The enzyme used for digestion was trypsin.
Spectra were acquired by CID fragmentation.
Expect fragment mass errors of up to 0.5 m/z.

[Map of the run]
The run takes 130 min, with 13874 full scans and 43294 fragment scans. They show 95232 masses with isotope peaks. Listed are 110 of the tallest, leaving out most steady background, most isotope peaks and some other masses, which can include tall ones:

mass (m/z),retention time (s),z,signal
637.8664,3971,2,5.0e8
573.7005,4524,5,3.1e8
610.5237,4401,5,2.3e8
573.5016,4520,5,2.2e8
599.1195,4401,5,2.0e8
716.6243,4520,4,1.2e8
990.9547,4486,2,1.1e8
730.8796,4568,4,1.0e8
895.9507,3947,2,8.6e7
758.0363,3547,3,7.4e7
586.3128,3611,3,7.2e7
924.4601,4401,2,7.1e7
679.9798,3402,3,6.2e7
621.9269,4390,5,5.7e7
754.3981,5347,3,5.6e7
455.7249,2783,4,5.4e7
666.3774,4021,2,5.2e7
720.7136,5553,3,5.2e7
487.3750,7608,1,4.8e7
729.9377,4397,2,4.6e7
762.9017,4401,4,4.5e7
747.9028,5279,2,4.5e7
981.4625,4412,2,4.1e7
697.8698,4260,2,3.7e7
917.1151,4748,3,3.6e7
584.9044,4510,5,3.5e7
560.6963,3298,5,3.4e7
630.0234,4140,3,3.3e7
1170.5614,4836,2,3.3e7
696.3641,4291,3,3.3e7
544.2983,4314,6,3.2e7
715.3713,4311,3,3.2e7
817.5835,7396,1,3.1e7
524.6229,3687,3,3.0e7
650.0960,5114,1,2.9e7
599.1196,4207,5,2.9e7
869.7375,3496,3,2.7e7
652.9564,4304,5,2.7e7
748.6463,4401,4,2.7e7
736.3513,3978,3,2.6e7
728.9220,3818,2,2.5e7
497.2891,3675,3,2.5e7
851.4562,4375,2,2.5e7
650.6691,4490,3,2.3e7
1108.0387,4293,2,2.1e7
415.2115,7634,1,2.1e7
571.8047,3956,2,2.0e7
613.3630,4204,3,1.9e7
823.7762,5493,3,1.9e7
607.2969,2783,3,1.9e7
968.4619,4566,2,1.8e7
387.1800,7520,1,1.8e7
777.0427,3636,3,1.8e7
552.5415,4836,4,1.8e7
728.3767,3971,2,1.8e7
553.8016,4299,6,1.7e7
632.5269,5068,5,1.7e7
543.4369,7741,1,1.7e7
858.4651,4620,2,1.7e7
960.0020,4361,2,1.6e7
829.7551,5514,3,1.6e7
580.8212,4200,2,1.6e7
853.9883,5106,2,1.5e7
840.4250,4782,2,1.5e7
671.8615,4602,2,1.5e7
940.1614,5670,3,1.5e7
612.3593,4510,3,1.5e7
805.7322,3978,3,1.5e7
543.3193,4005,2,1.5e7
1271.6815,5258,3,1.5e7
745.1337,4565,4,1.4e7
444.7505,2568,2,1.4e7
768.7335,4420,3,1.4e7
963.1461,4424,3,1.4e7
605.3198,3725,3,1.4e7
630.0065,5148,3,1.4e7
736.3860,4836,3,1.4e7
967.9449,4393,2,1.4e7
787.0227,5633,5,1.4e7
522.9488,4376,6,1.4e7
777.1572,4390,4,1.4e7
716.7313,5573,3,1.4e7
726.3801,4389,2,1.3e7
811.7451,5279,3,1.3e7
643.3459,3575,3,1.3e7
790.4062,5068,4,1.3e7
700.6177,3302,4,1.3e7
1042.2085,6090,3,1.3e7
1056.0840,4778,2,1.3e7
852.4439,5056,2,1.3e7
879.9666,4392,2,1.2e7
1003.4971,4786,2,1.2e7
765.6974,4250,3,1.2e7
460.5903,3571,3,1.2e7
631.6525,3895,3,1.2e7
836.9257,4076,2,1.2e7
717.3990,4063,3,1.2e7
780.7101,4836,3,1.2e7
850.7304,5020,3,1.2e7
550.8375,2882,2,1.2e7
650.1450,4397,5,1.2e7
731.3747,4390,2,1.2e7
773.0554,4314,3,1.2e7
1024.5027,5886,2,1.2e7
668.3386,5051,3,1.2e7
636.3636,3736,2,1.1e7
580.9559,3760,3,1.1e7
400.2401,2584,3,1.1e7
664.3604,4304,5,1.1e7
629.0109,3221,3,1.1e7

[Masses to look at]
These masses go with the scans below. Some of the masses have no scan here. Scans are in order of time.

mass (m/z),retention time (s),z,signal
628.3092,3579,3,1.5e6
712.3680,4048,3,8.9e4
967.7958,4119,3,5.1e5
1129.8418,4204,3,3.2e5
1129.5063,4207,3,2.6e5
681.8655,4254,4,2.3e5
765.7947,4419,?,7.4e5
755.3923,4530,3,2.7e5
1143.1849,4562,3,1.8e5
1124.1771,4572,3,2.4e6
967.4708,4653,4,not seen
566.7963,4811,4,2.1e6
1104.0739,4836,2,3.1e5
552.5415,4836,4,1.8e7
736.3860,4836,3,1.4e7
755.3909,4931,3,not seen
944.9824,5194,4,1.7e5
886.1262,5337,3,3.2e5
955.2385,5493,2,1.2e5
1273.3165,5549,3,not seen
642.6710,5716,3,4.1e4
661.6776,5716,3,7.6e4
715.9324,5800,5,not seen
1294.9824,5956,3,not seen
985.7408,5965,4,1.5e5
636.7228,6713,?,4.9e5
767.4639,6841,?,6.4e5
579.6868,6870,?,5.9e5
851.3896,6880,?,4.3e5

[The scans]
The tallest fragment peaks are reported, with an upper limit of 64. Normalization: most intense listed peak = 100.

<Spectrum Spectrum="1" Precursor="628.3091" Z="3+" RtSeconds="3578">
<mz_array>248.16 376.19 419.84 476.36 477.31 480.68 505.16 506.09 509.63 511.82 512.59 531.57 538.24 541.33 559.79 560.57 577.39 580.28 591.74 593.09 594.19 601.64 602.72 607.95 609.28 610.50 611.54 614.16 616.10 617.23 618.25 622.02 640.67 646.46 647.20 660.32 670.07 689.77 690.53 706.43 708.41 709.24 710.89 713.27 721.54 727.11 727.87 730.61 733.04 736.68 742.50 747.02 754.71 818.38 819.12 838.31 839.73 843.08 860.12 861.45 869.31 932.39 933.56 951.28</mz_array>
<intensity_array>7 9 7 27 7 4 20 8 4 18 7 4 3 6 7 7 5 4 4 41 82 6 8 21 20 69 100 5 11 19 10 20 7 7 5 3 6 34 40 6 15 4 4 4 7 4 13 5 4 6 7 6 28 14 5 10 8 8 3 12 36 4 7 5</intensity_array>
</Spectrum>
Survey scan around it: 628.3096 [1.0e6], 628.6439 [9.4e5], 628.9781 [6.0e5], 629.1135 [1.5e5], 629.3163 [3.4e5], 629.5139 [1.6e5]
Sequence: (cam)-HSQAVEELADQLEQTK (confidence 0.65); else H(cam)SQAVEELADQLEQTK (confidence 0.10)
Localization is not certain.
Peak labels (first sequence): 248.16 [y2], 376.19 [y3], 476.36 [b8^2], 505.16 [y4], 506.09 [y4 iso1], 511.82 [b9^2], 580.28 [b5], 618.25 [y5], 689.77 [b12^2], 754.71 [b13^2], 818.38 [b14^2], 838.31 [b7], 861.45 [y7], 869.31 [b15^2], 932.39 [y8]

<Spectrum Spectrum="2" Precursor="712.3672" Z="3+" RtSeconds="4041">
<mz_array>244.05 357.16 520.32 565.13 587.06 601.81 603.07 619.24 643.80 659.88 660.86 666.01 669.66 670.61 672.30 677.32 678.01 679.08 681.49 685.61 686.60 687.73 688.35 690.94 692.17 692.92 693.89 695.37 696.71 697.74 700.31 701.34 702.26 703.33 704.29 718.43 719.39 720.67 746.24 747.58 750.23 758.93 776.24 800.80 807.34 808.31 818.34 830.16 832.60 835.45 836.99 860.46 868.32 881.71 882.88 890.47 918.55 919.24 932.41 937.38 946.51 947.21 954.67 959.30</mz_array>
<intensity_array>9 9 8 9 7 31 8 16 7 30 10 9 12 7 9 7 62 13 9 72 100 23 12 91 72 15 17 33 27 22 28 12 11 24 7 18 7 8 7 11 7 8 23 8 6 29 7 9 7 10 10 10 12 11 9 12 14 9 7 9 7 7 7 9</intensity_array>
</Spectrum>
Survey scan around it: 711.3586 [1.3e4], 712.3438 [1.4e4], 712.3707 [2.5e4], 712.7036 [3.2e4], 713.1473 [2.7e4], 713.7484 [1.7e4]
Sequence: WISKDTLDEDDVVVYIPK (confidence 0.95)
Peak labels: 244.05 [y2], 357.16 [y3], 520.32 [y4], 619.24 [y5], 659.88 [b11^2], 700.31 [b12-H2O^2 or y6-H2O], 703.33 [y12^2 or a6], 718.43 [y6], 719.39 [y6 iso1], 758.93 [b13^2], 808.31 [b14^2], 918.55 [y16^2], 932.41 [y8], 946.51 [b16^2], 959.30 [b8]

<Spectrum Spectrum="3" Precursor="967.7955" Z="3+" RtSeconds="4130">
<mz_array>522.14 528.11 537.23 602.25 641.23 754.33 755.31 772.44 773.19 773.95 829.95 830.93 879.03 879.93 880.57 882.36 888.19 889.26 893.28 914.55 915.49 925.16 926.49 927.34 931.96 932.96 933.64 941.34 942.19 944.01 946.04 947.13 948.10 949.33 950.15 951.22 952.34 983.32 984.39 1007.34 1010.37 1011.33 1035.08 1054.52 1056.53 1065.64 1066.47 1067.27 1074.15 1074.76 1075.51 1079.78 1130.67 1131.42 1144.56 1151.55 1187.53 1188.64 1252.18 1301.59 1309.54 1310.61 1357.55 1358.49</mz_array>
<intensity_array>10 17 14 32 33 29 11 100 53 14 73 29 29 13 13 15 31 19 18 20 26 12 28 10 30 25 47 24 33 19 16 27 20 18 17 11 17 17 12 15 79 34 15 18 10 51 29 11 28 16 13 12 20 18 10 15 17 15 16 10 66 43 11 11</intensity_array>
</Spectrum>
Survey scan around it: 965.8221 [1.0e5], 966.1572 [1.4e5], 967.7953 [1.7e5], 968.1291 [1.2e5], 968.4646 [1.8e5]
Sequence: (cam)-ILDELLQTC(cam)VDPEDC(cam)PVC(cam)EVAGRR (confidence 0.40)
Peak labels: 528.11 [b4], 602.25 [y10^2], 641.23 [b5], 773.19 [y13^2], 882.36 [b7], 1010.37 [y17^2], 1074.76 [y18^2], 1187.53 [y20^2], 1252.18 [y21^2], 1309.54 [y22^2]

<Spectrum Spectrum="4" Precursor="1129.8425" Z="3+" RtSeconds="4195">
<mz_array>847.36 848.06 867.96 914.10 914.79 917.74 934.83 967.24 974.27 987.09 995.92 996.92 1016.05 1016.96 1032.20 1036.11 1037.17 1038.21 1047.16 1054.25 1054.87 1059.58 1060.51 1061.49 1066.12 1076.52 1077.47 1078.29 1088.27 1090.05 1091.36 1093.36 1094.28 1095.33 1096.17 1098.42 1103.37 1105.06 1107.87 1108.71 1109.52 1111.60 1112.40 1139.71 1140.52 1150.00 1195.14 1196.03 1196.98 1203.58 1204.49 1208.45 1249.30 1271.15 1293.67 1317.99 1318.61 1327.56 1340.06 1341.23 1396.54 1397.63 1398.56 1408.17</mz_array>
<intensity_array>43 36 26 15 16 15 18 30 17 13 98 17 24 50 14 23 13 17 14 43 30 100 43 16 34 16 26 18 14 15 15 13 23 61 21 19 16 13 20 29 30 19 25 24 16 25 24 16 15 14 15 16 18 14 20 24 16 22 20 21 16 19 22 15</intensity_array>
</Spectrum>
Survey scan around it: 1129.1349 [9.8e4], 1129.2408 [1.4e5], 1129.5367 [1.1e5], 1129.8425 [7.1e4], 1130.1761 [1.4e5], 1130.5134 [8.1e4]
Sequence: ESESC(cam)DC(cam)LQGFQIVHSLGGGTGSGMGTLLM(ox)NK via the M+1 peak (confidence 0.25)
Peak labels: 995.92 [b17^2], 1091.36 [b9-H2O], 1109.52 [b9], 1139.71 [y23^2], 1203.58 [y24^2], 1396.54 [y15], 1397.63 [y27^2]

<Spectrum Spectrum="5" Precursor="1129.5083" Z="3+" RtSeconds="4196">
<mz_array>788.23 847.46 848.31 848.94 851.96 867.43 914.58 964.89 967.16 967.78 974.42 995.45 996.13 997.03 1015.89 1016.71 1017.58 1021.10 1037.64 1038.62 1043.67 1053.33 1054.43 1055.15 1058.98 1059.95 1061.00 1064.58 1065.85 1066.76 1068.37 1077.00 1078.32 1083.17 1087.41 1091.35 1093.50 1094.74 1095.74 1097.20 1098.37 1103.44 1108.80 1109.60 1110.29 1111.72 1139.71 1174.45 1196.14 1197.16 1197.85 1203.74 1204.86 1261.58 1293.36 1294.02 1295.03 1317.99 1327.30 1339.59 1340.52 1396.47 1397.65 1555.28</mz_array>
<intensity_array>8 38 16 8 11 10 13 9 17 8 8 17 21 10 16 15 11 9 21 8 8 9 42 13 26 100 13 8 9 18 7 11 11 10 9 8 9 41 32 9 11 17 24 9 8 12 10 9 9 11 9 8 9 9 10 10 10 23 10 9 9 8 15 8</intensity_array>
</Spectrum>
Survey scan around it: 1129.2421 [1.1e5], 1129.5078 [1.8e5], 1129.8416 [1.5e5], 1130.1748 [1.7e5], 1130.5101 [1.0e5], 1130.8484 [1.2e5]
Sequence: ESESC(cam)DC(cam)LQGFQIVHSLGGGTGSGM(ox)GTLLMNK (confidence 0.60); else ESESC(cam)DC(cam)LQGFQIVHSLGGGTGSGMGTLLM(ox)NK (confidence 0.30)
Localization is not certain.
Peak labels (first sequence): 867.43 [y18^2], 996.13 [b17^2], 1037.64 [y21^2], 1053.33 [b19^2], 1091.35 [b9-H2O], 1139.71 [y23^2], 1203.74 [y24^2], 1339.59 [y14], 1340.52 [y14 iso1], 1396.47 [y15], 1397.65 [y27^2]

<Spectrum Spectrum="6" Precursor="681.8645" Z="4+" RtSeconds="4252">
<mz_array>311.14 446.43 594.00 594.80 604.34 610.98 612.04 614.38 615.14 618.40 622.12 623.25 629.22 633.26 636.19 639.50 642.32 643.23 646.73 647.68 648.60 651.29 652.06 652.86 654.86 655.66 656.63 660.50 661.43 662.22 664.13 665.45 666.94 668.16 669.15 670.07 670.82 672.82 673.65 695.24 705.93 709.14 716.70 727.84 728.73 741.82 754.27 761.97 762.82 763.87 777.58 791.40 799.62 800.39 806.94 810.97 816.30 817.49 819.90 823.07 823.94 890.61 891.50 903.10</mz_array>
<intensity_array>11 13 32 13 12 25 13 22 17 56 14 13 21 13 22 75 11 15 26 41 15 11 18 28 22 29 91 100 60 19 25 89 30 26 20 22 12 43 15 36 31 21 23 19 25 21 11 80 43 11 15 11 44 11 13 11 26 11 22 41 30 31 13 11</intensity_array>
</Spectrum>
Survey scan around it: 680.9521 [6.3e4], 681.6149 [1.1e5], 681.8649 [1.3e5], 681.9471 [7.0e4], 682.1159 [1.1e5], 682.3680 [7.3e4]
Sequence: no reliable match

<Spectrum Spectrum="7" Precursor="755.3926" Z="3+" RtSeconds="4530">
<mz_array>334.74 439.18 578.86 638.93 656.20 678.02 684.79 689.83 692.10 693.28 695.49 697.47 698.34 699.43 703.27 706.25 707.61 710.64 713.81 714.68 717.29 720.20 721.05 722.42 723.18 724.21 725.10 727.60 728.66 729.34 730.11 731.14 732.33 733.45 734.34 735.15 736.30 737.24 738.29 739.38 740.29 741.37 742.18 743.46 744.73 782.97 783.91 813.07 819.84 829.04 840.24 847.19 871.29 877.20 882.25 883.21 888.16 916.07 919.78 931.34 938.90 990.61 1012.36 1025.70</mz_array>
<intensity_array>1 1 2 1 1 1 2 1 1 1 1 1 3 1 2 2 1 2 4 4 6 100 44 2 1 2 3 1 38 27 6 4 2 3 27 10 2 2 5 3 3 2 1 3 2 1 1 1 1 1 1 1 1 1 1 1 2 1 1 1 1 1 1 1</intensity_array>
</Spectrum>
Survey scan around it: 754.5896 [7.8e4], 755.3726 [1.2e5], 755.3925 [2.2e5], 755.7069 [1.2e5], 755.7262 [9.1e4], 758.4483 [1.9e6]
Sequence: TRLQQELD(cam)DLLVDLDHQR (confidence 0.15); else TRLQQELDD(cam)LLVDLDHQR (confidence 0.15)
Localization is not certain.
Peak labels (first sequence): 578.86 [b9^2], 698.34 [y11^2], 738.29 [b6-H2O]

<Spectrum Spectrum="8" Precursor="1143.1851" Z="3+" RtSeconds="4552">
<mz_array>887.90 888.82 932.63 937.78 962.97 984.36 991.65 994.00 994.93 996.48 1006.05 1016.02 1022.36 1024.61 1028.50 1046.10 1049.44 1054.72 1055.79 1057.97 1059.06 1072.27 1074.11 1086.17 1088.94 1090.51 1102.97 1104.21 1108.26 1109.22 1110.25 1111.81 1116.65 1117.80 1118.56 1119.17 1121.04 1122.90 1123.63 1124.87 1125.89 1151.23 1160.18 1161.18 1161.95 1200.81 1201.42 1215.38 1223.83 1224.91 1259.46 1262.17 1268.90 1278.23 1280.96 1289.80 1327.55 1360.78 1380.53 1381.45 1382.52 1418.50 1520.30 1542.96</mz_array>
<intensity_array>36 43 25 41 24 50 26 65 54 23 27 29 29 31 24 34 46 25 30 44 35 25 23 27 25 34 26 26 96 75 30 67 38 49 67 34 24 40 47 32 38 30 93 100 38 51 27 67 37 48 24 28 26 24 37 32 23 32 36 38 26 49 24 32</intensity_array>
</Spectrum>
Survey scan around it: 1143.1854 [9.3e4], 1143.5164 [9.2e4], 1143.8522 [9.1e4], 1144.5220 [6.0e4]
Sequence: ESESC(cam)DC(cam)LQGFQIVH(cam)SLGGGTGSGMGTLLMNK (confidence 0.35)
Peak labels: 887.90 [y18^2], 937.78 [y19^2], 994.00 [y20^2], 1024.61 [b17^2], 1028.50 [y29^3], 1057.97 [y21^2], 1160.18 [y23^2], 1280.96 [y25^2], 1360.78 [y26^2], 1380.53 [y15], 1381.45 [y15 iso1], 1418.50 [y27^2]

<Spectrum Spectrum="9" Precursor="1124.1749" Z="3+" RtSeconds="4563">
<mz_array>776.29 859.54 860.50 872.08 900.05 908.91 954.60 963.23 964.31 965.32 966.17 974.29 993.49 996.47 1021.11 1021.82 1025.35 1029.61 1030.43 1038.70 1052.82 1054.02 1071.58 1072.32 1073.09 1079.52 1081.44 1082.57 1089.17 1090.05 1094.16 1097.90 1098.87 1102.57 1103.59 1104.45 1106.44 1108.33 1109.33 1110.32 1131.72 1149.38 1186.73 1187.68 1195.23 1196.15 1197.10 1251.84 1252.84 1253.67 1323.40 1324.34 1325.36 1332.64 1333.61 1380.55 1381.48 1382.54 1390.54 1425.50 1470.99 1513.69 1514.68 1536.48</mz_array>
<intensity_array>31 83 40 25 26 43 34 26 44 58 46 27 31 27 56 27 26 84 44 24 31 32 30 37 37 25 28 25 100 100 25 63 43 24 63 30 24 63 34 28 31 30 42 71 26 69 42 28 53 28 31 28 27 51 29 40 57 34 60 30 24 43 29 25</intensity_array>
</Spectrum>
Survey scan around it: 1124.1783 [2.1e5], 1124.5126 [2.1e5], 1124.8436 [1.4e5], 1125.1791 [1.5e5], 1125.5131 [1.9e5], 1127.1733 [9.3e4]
Sequence: ESESC(cam)DC(cam)LQGFQIVHSLGGGTGSGMGTLLMNK (confidence 0.99)
Peak labels: 776.29 [y7], 859.54 [y18^2], 900.05 [y19-H2O^2], 908.91 [y19^2], 963.23 [b8-H2O], 964.31 [y9], 965.32 [y20^2], 1029.61 [y21^2], 1052.82 [b19^2], 1081.44 [b20^2], 1094.16 [y22-H2O^2], 1108.33 [y11], 1131.72 [y23^2 or b21^2], 1251.84 [y25^2], 1323.40 [y14], 1324.34 [y14 iso1], 1380.55 [y15], 1536.48 [b13-H2O]

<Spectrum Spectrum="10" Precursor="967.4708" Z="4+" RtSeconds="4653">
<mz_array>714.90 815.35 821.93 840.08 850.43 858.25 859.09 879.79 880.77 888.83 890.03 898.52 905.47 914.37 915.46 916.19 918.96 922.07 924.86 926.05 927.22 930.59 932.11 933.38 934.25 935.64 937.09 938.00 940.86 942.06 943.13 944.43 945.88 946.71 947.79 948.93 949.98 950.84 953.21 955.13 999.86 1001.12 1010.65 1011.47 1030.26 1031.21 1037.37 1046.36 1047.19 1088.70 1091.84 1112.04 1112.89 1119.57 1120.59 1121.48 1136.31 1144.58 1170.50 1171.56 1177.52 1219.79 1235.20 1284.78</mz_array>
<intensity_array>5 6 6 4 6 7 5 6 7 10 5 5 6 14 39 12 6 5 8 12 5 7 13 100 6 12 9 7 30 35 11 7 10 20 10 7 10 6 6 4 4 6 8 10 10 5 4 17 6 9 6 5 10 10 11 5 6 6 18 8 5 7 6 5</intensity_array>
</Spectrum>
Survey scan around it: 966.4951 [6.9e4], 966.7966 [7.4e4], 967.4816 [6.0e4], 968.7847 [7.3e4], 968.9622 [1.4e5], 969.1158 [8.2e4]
Sequence: FENAAAGNKPEAVEVTFADFDGVLYHISNPN(deam)GDKTK (confidence 0.30); else FEN(deam)AAAGNKPEAVEVTFADFDGVLYHISNPNGDKTK (confidence 0.15); else FENAAAGN(deam)KPEAVEVTFADFDGVLYHISNPNGDKTK (confidence 0.10); else FENAAAGNKPEAVEVTFADFDGVLYHISNPNGDKTK via the M+1 peak (confidence 0.05)
Peak labels (first sequence): 888.83 [b17^2], 932.11 [b26^3], 1011.47 [y18^2], 1088.70 [y30^3], 1170.50 [y21^2], 1284.78 [y23^2]

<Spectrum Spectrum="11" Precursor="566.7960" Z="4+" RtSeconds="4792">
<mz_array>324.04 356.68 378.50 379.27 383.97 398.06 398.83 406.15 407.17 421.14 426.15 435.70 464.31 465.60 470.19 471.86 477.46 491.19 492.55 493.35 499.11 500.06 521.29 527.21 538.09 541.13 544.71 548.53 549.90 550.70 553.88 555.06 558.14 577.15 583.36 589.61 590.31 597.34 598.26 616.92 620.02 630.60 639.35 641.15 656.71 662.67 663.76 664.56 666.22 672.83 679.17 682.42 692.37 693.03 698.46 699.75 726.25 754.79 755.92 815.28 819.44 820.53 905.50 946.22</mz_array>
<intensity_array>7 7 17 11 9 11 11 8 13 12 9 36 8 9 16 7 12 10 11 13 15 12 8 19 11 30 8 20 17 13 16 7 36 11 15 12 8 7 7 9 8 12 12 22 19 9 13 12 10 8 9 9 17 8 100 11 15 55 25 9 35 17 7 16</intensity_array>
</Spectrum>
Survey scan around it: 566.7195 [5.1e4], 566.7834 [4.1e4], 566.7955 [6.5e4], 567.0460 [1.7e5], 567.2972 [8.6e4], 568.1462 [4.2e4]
Sequence: TRLQQELDDLLVD(cam)LDHQR (confidence 0.40); else TRLQQELDDLLVDLDH(cam)QR (confidence 0.25); else TRLQQELDDLLVDLD(cam)HQR (confidence 0.10)
Localization is not certain.
Peak labels (first sequence): 435.70 [b7^2], 583.36 [y9^2], 641.15 [y10^2], 698.46 [y11^2], 754.79 [y12^2], 819.44 [y13^2]

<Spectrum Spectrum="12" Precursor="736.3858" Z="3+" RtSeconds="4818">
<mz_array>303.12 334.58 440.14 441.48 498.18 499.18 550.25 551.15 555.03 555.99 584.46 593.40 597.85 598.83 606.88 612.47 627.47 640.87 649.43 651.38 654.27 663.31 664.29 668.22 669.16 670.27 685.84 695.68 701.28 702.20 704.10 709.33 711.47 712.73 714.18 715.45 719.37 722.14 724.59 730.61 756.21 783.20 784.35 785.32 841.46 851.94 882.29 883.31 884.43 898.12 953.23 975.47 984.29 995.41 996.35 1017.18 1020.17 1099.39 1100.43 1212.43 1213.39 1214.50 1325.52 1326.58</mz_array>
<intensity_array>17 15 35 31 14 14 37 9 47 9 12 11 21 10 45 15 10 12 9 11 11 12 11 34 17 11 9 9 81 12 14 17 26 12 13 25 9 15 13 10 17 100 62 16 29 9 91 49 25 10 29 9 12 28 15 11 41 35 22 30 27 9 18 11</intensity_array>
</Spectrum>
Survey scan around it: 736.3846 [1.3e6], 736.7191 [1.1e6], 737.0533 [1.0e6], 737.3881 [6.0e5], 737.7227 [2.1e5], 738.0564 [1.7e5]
Sequence: TRLQQELDDLLVDLDHQR (confidence 0.99)
Peak labels: 303.12 [y2], 334.58 [y5^2], 440.14 [y3], 498.18 [y8^2], 499.18 [b4], 550.25 [b9^2], 555.03 [y4], 555.99 [y4 iso1], 597.85 [b10-H2O^2], 606.88 [b10^2], 612.47 [y10^2], 654.27 [b11-H2O^2], 663.31 [b11^2], 668.22 [y5], 669.16 [y5 iso1], 712.73 [b12^2], 756.21 [b6], 783.20 [y6], 784.35 [y6 iso1], 882.29 [y7], 883.31 [y7 iso1], 975.47 [y16^2], 984.29 [b8], 995.41 [y8], 996.35 [y8 iso1], 1017.18 [b17^2], 1099.39 [b9], 1100.43 [b9 iso1], 1212.43 [b10], 1213.39 [b10 iso1], 1325.52 [b11], 1326.58 [b11 iso1]

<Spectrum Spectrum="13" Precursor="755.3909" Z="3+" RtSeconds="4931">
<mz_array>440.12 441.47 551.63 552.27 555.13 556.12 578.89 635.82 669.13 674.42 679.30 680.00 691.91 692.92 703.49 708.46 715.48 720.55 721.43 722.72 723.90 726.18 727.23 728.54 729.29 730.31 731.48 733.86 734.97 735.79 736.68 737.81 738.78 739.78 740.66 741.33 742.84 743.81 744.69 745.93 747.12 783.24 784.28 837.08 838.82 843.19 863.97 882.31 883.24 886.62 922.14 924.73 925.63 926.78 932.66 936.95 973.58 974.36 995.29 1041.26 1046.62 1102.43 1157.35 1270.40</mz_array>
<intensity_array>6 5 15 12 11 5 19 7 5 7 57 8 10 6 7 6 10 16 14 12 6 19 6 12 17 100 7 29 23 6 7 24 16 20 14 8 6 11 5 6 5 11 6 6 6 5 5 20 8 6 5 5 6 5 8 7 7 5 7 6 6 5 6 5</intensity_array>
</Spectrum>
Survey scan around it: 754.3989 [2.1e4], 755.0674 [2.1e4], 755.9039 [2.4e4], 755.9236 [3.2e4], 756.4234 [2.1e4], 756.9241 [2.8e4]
Sequence: (cam)-TRLQQELDDLLVDLDHQR (confidence 0.30); else TRLQQE(cam)LDDLLVDLDHQR (confidence 0.10)
Localization is not certain.
Peak labels (first sequence): 440.12 [y3], 555.13 [y4], 578.89 [b9^2], 691.91 [b11^2], 726.18 [y12^2], 741.33 [b12^2], 783.24 [y6], 784.28 [y6 iso1], 882.31 [y7], 883.24 [y7 iso1], 995.29 [y8]

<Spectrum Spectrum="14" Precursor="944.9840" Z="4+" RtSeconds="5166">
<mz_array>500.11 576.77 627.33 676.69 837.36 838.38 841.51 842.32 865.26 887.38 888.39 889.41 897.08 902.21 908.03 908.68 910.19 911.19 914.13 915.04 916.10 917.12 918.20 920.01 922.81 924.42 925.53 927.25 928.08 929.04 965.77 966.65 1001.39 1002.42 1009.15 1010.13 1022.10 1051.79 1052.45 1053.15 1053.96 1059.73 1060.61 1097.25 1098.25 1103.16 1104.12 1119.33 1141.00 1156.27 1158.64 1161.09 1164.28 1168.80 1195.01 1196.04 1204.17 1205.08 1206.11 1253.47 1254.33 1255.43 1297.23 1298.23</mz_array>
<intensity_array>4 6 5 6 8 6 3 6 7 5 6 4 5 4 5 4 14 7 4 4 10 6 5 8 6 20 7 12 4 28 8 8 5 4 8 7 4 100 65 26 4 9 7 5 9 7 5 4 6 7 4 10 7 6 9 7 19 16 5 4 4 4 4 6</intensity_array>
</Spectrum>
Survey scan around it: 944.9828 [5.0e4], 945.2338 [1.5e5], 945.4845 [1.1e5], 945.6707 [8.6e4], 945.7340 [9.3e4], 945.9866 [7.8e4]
Sequence: SSIAELNNNIQSVSDTSSVTFQYLTLLKDM(ox)WKK (confidence 0.90)
Peak labels: 837.36 [b16^2], 924.42 [b18^2], 1009.15 [y16^2], 1052.45 [y17^2], 1059.73 [y27^3 or y8-H2O], 1098.25 [b21^2], 1103.16 [y18^2], 1161.09 [y19^2], 1195.01 [y20-H2O^2], 1204.17 [y20^2], 1297.23 [y22^2]

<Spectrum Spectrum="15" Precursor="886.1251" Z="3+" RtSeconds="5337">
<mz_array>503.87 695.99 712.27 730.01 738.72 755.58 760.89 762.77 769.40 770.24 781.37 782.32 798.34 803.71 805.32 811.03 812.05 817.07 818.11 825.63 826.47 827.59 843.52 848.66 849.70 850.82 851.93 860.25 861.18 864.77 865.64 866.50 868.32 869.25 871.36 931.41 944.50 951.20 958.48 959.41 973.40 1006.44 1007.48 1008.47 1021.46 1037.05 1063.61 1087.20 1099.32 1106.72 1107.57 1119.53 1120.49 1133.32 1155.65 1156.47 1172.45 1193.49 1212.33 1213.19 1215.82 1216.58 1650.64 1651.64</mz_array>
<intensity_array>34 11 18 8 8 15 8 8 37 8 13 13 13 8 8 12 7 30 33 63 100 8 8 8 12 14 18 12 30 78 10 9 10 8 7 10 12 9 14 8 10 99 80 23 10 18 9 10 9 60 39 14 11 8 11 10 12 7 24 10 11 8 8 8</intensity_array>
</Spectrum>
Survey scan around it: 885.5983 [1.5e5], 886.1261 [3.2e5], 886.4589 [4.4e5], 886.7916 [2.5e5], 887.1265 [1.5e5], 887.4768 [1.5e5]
Sequence: GASENSFQQLAKEFLPQYSALISK (confidence 0.90)
Peak labels: 503.87 [y9^2], 695.99 [b13^2], 762.77 [y13^2], 769.40 [b14^2], 781.37 [y7], 798.34 [y14^2], 817.07 [b15-H2O^2], 825.63 [b15^2], 843.52 [y22^3], 931.41 [b9-H2O], 1006.44 [y9], 1007.48 [y9 iso1], 1063.61 [b19^2], 1099.32 [b20^2 or y19^2], 1119.53 [y10], 1120.49 [y10 iso1], 1133.32 [b11], 1155.65 [b21^2], 1212.33 [b22^2 or y21-H2O^2], 1650.64 [b15], 1651.64 [b15 iso1]

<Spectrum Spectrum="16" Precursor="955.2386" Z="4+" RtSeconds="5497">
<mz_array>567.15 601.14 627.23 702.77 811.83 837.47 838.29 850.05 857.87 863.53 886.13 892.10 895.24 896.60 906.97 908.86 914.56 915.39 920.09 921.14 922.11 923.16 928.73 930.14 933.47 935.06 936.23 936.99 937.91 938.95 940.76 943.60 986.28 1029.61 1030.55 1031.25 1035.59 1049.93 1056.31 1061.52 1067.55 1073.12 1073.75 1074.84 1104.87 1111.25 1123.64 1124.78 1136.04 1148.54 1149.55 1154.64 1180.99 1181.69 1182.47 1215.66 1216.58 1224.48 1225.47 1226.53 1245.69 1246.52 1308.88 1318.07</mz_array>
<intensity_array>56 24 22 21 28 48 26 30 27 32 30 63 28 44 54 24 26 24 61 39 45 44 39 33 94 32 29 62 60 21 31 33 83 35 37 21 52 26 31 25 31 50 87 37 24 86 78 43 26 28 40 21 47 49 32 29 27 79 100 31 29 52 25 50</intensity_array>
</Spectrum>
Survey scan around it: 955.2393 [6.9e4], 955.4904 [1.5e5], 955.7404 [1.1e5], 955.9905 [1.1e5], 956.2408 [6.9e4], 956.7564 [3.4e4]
Sequence: SSIAELNNNIQSVSDTSSVTFQYLTLLKDM(cam)WKK (confidence 0.20); else SSIAELNNNIQSVSDTSSVTFQYLTLLKD(cam)MWKK (confidence 0.20); else SSIAELNNNIQSVSDTSSVTFQYLTLLK(cam)DMWKK (confidence 0.15); else SSIAELNNNIQSVSDTSSVTFQYLTLLKDMWK(cam)K (confidence 0.15)
Localization is not certain.
Peak labels (first sequence): 601.14 [b6], 837.47 [b16^2], 850.05 [y21^3], 886.13 [y13^2], 943.60 [b9], 1029.61 [y16^2], 1073.12 [y17^2], 1111.25 [y28^3], 1123.64 [y18^2], 1180.99 [y19^2], 1215.66 [y31^3 or y20-H2O^2], 1224.48 [y20^2], 1308.88 [y22-H2O^2], 1318.07 [y22^2]

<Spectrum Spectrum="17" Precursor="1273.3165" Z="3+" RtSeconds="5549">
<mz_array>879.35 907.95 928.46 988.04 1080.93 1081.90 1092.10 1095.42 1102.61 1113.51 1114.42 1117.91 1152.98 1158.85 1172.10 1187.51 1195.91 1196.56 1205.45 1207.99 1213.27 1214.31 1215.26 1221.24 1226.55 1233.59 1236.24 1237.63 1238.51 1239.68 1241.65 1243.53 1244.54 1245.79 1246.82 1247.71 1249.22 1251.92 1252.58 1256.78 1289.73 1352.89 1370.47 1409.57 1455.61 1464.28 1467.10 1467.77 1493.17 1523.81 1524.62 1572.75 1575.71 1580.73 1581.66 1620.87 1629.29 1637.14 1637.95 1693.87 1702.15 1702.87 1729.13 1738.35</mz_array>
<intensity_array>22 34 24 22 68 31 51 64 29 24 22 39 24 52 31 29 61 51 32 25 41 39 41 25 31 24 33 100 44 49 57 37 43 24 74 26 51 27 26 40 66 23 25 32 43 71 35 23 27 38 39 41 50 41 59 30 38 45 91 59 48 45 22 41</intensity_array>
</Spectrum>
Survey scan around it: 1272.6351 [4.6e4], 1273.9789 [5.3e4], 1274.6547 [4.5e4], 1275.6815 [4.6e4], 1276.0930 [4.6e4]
Sequence: (cam)-SSIAELNNNIQSVSDTSSVTFQYLTLLKDMWKK (confidence 0.25); else SSIAE(cam)LNNNIQSVSDTSSVTFQYLTLLKDMWKK (confidence 0.05)
Localization is not certain.
Peak labels (first sequence): 1092.10 [y28^3], 1095.42 [y18^2], 1113.51 [b10], 1152.98 [y19^2 or y30-H2O^3], 1158.85 [y30^3], 1196.56 [y20^2 or y31^3], 1241.65 [b11], 1467.10 [y25^2], 1523.81 [y26^2], 1580.73 [y27^2], 1702.15 [y29^2]

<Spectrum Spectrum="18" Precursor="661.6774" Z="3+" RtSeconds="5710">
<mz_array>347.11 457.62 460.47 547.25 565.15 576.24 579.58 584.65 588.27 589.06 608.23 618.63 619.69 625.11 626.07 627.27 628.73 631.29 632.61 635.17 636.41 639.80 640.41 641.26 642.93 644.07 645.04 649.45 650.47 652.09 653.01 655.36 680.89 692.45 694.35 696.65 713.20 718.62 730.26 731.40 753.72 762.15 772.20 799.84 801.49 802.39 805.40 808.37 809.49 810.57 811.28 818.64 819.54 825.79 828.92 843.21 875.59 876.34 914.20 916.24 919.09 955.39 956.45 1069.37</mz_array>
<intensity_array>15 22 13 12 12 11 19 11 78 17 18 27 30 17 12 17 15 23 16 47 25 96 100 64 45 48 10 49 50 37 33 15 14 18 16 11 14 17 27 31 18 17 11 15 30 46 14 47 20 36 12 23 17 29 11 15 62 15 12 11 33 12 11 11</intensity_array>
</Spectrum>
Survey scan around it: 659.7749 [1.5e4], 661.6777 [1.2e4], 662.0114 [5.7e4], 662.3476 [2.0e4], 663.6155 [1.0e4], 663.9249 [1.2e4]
Sequence: (cam)-AGATSEGVLANFFNSLLSK (confidence 0.45); else AGATSE(cam)GVLANFFNSLLSK (confidence 0.10)
Localization is not certain.
Peak labels (first sequence): 347.11 [y3], 457.62 [b10^2], 547.25 [y5], 588.27 [b12^2], 627.27 [y11^2], 631.29 [b7], 730.26 [b8], 808.37 [y7], 809.49 [y7 iso1], 843.21 [b9], 875.59 [b17^2], 919.09 [b18^2], 955.39 [y8], 1069.37 [y9]

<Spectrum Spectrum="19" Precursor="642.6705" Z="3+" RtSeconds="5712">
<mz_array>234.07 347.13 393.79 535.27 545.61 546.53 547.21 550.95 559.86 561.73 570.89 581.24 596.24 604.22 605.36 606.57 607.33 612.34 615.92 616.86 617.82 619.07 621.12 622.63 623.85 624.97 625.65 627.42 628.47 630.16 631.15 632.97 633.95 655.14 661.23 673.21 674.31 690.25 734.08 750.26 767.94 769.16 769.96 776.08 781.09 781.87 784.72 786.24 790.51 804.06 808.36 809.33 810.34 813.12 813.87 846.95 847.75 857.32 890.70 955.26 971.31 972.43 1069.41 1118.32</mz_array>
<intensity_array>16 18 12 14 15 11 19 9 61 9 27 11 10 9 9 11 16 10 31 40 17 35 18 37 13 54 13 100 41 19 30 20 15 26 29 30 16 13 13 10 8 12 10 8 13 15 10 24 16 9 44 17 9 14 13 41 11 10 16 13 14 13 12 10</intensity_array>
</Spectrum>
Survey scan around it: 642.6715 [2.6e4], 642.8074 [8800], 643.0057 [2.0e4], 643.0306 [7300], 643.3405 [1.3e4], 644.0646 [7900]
Sequence: AGATSEGVLANFFNSLLSK (confidence 0.99)
Peak labels: 234.07 [y2], 347.13 [y3], 393.79 [b9^2], 535.27 [y9^2], 547.21 [y5], 559.86 [b12^2], 570.89 [y10^2], 627.42 [y11^2], 661.23 [y6], 673.21 [b8], 674.31 [b8 iso1], 690.25 [b14^2], 786.24 [b9], 790.51 [b16^2], 808.36 [y7], 809.33 [y7 iso1], 813.87 [y15^2], 846.95 [b17^2], 857.32 [b10], 971.31 [b11], 1069.41 [y9]

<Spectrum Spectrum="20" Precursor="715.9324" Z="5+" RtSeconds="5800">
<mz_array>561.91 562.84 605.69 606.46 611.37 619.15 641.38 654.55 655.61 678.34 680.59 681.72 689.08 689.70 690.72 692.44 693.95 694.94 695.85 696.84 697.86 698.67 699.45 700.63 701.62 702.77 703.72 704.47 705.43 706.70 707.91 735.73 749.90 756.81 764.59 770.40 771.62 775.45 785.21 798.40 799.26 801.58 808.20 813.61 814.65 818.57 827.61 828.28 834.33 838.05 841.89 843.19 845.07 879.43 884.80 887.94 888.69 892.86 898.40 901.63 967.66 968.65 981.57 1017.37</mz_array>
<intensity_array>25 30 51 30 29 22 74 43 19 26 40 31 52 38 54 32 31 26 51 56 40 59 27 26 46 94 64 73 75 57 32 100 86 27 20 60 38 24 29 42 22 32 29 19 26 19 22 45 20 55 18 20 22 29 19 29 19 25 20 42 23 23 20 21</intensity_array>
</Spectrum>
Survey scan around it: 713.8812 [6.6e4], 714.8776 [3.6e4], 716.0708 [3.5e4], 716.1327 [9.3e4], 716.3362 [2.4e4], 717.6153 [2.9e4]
Sequence: LNGTDPEDVIRNAFAC(cam)FDEEASGFIHEDHLR via the M+1 peak (confidence 0.60); else LN(deam)GTDPEDVIRNAFAC(cam)FDEEASGFIHEDHLR (confidence 0.25)
Deamidation and a 13C precursor both add about 1 Da.
Peak labels (first sequence): 901.63 [y15^2], 981.57 [y16^2]

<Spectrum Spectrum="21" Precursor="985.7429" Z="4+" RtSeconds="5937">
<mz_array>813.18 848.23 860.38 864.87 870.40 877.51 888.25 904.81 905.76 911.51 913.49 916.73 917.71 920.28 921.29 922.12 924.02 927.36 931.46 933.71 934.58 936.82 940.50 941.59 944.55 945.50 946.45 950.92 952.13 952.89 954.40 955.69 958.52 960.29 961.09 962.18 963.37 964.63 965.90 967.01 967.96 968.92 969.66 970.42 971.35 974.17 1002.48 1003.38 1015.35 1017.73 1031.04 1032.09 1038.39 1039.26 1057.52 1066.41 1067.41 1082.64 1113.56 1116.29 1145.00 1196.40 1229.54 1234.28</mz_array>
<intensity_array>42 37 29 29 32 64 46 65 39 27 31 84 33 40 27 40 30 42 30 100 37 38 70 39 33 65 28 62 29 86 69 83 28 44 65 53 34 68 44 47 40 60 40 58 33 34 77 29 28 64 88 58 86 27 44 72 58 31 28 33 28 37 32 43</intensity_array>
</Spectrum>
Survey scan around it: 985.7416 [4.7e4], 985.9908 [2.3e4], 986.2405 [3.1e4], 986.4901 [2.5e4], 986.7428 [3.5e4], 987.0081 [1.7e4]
Sequence: no confident match

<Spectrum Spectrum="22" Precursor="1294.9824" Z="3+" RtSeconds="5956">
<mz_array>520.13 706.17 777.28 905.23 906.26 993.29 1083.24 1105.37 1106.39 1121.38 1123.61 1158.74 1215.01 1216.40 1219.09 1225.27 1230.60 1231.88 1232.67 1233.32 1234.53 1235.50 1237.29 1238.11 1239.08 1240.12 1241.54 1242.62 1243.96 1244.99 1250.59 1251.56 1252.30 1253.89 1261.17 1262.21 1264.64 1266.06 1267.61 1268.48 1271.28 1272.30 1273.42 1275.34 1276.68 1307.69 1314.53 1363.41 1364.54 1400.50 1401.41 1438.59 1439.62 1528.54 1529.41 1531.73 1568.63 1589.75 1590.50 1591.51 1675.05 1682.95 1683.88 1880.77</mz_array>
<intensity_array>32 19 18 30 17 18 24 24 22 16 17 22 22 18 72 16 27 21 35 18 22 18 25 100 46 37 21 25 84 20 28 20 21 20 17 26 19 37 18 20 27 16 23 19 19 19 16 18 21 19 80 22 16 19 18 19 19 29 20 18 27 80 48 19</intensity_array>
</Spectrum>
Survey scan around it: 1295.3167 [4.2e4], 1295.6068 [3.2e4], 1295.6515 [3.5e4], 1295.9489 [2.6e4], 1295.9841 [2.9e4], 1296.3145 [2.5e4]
Sequence: IQLLEEELDRAQEQLATALQNLEEAEKAADESER (confidence 0.90)
Peak labels: 520.13 [y4], 706.17 [y6], 777.28 [y7], 905.23 [y8], 906.26 [y8 iso1], 1083.24 [b19^2 or b9], 1105.37 [y10], 1158.74 [y21^2], 1216.40 [y11-H2O], 1234.53 [y11], 1235.50 [y11 iso1], 1261.17 [b22^2], 1363.41 [y12], 1400.50 [y25^2], 1438.59 [b12], 1439.62 [b12 iso1], 1589.75 [b28^2]

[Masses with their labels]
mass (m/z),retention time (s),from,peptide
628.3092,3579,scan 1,(cam)-HSQAVEELADQLEQTK (uncertain)
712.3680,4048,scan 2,WISKDTLDEDDVVVYIPK
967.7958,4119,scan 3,(cam)-ILDELLQTC(cam)VDPEDC(cam)PVC(cam)EVAGRR (only a guess)
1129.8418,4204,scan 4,ESESC(cam)DC(cam)LQGFQIVHSLGGGTGSGMGTLLM(ox)NK via the M+1 peak (only a guess)
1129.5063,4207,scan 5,ESESC(cam)DC(cam)LQGFQIVHSLGGGTGSGM(ox)GTLLMNK (site uncertain)
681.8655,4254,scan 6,unknown
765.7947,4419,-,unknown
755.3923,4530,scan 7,TRLQQELD(cam)DLLVDLDHQR (only a guess)
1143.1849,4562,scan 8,ESESC(cam)DC(cam)LQGFQIVH(cam)SLGGGTGSGMGTLLMNK (only a guess)
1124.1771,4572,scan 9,ESESC(cam)DC(cam)LQGFQIVHSLGGGTGSGMGTLLMNK
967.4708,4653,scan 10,FENAAAGNKPEAVEVTFADFDGVLYHISNPN(deam)GDKTK (only a guess)
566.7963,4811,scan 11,TRLQQELDDLLVD(cam)LDHQR (only a guess)
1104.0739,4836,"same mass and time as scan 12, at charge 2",TRLQQELDDLLVDLDHQR
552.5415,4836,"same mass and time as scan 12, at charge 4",TRLQQELDDLLVDLDHQR
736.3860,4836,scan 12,TRLQQELDDLLVDLDHQR
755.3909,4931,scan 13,(cam)-TRLQQELDDLLVDLDHQR (only a guess)
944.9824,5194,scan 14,SSIAELNNNIQSVSDTSSVTFQYLTLLKDM(ox)WKK
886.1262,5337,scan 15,GASENSFQQLAKEFLPQYSALISK
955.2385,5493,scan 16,SSIAELNNNIQSVSDTSSVTFQYLTLLKDM(cam)WKK (only a guess)
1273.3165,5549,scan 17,(cam)-SSIAELNNNIQSVSDTSSVTFQYLTLLKDMWKK (only a guess)
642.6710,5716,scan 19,AGATSEGVLANFFNSLLSK
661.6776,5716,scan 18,(cam)-AGATSEGVLANFFNSLLSK (only a guess)
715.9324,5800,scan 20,LNGTDPEDVIRNAFAC(cam)FDEEASGFIHEDHLR via the M+1 peak (uncertain)
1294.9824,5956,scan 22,IQLLEEELDRAQEQLATALQNLEEAEKAADESER
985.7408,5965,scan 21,unknown
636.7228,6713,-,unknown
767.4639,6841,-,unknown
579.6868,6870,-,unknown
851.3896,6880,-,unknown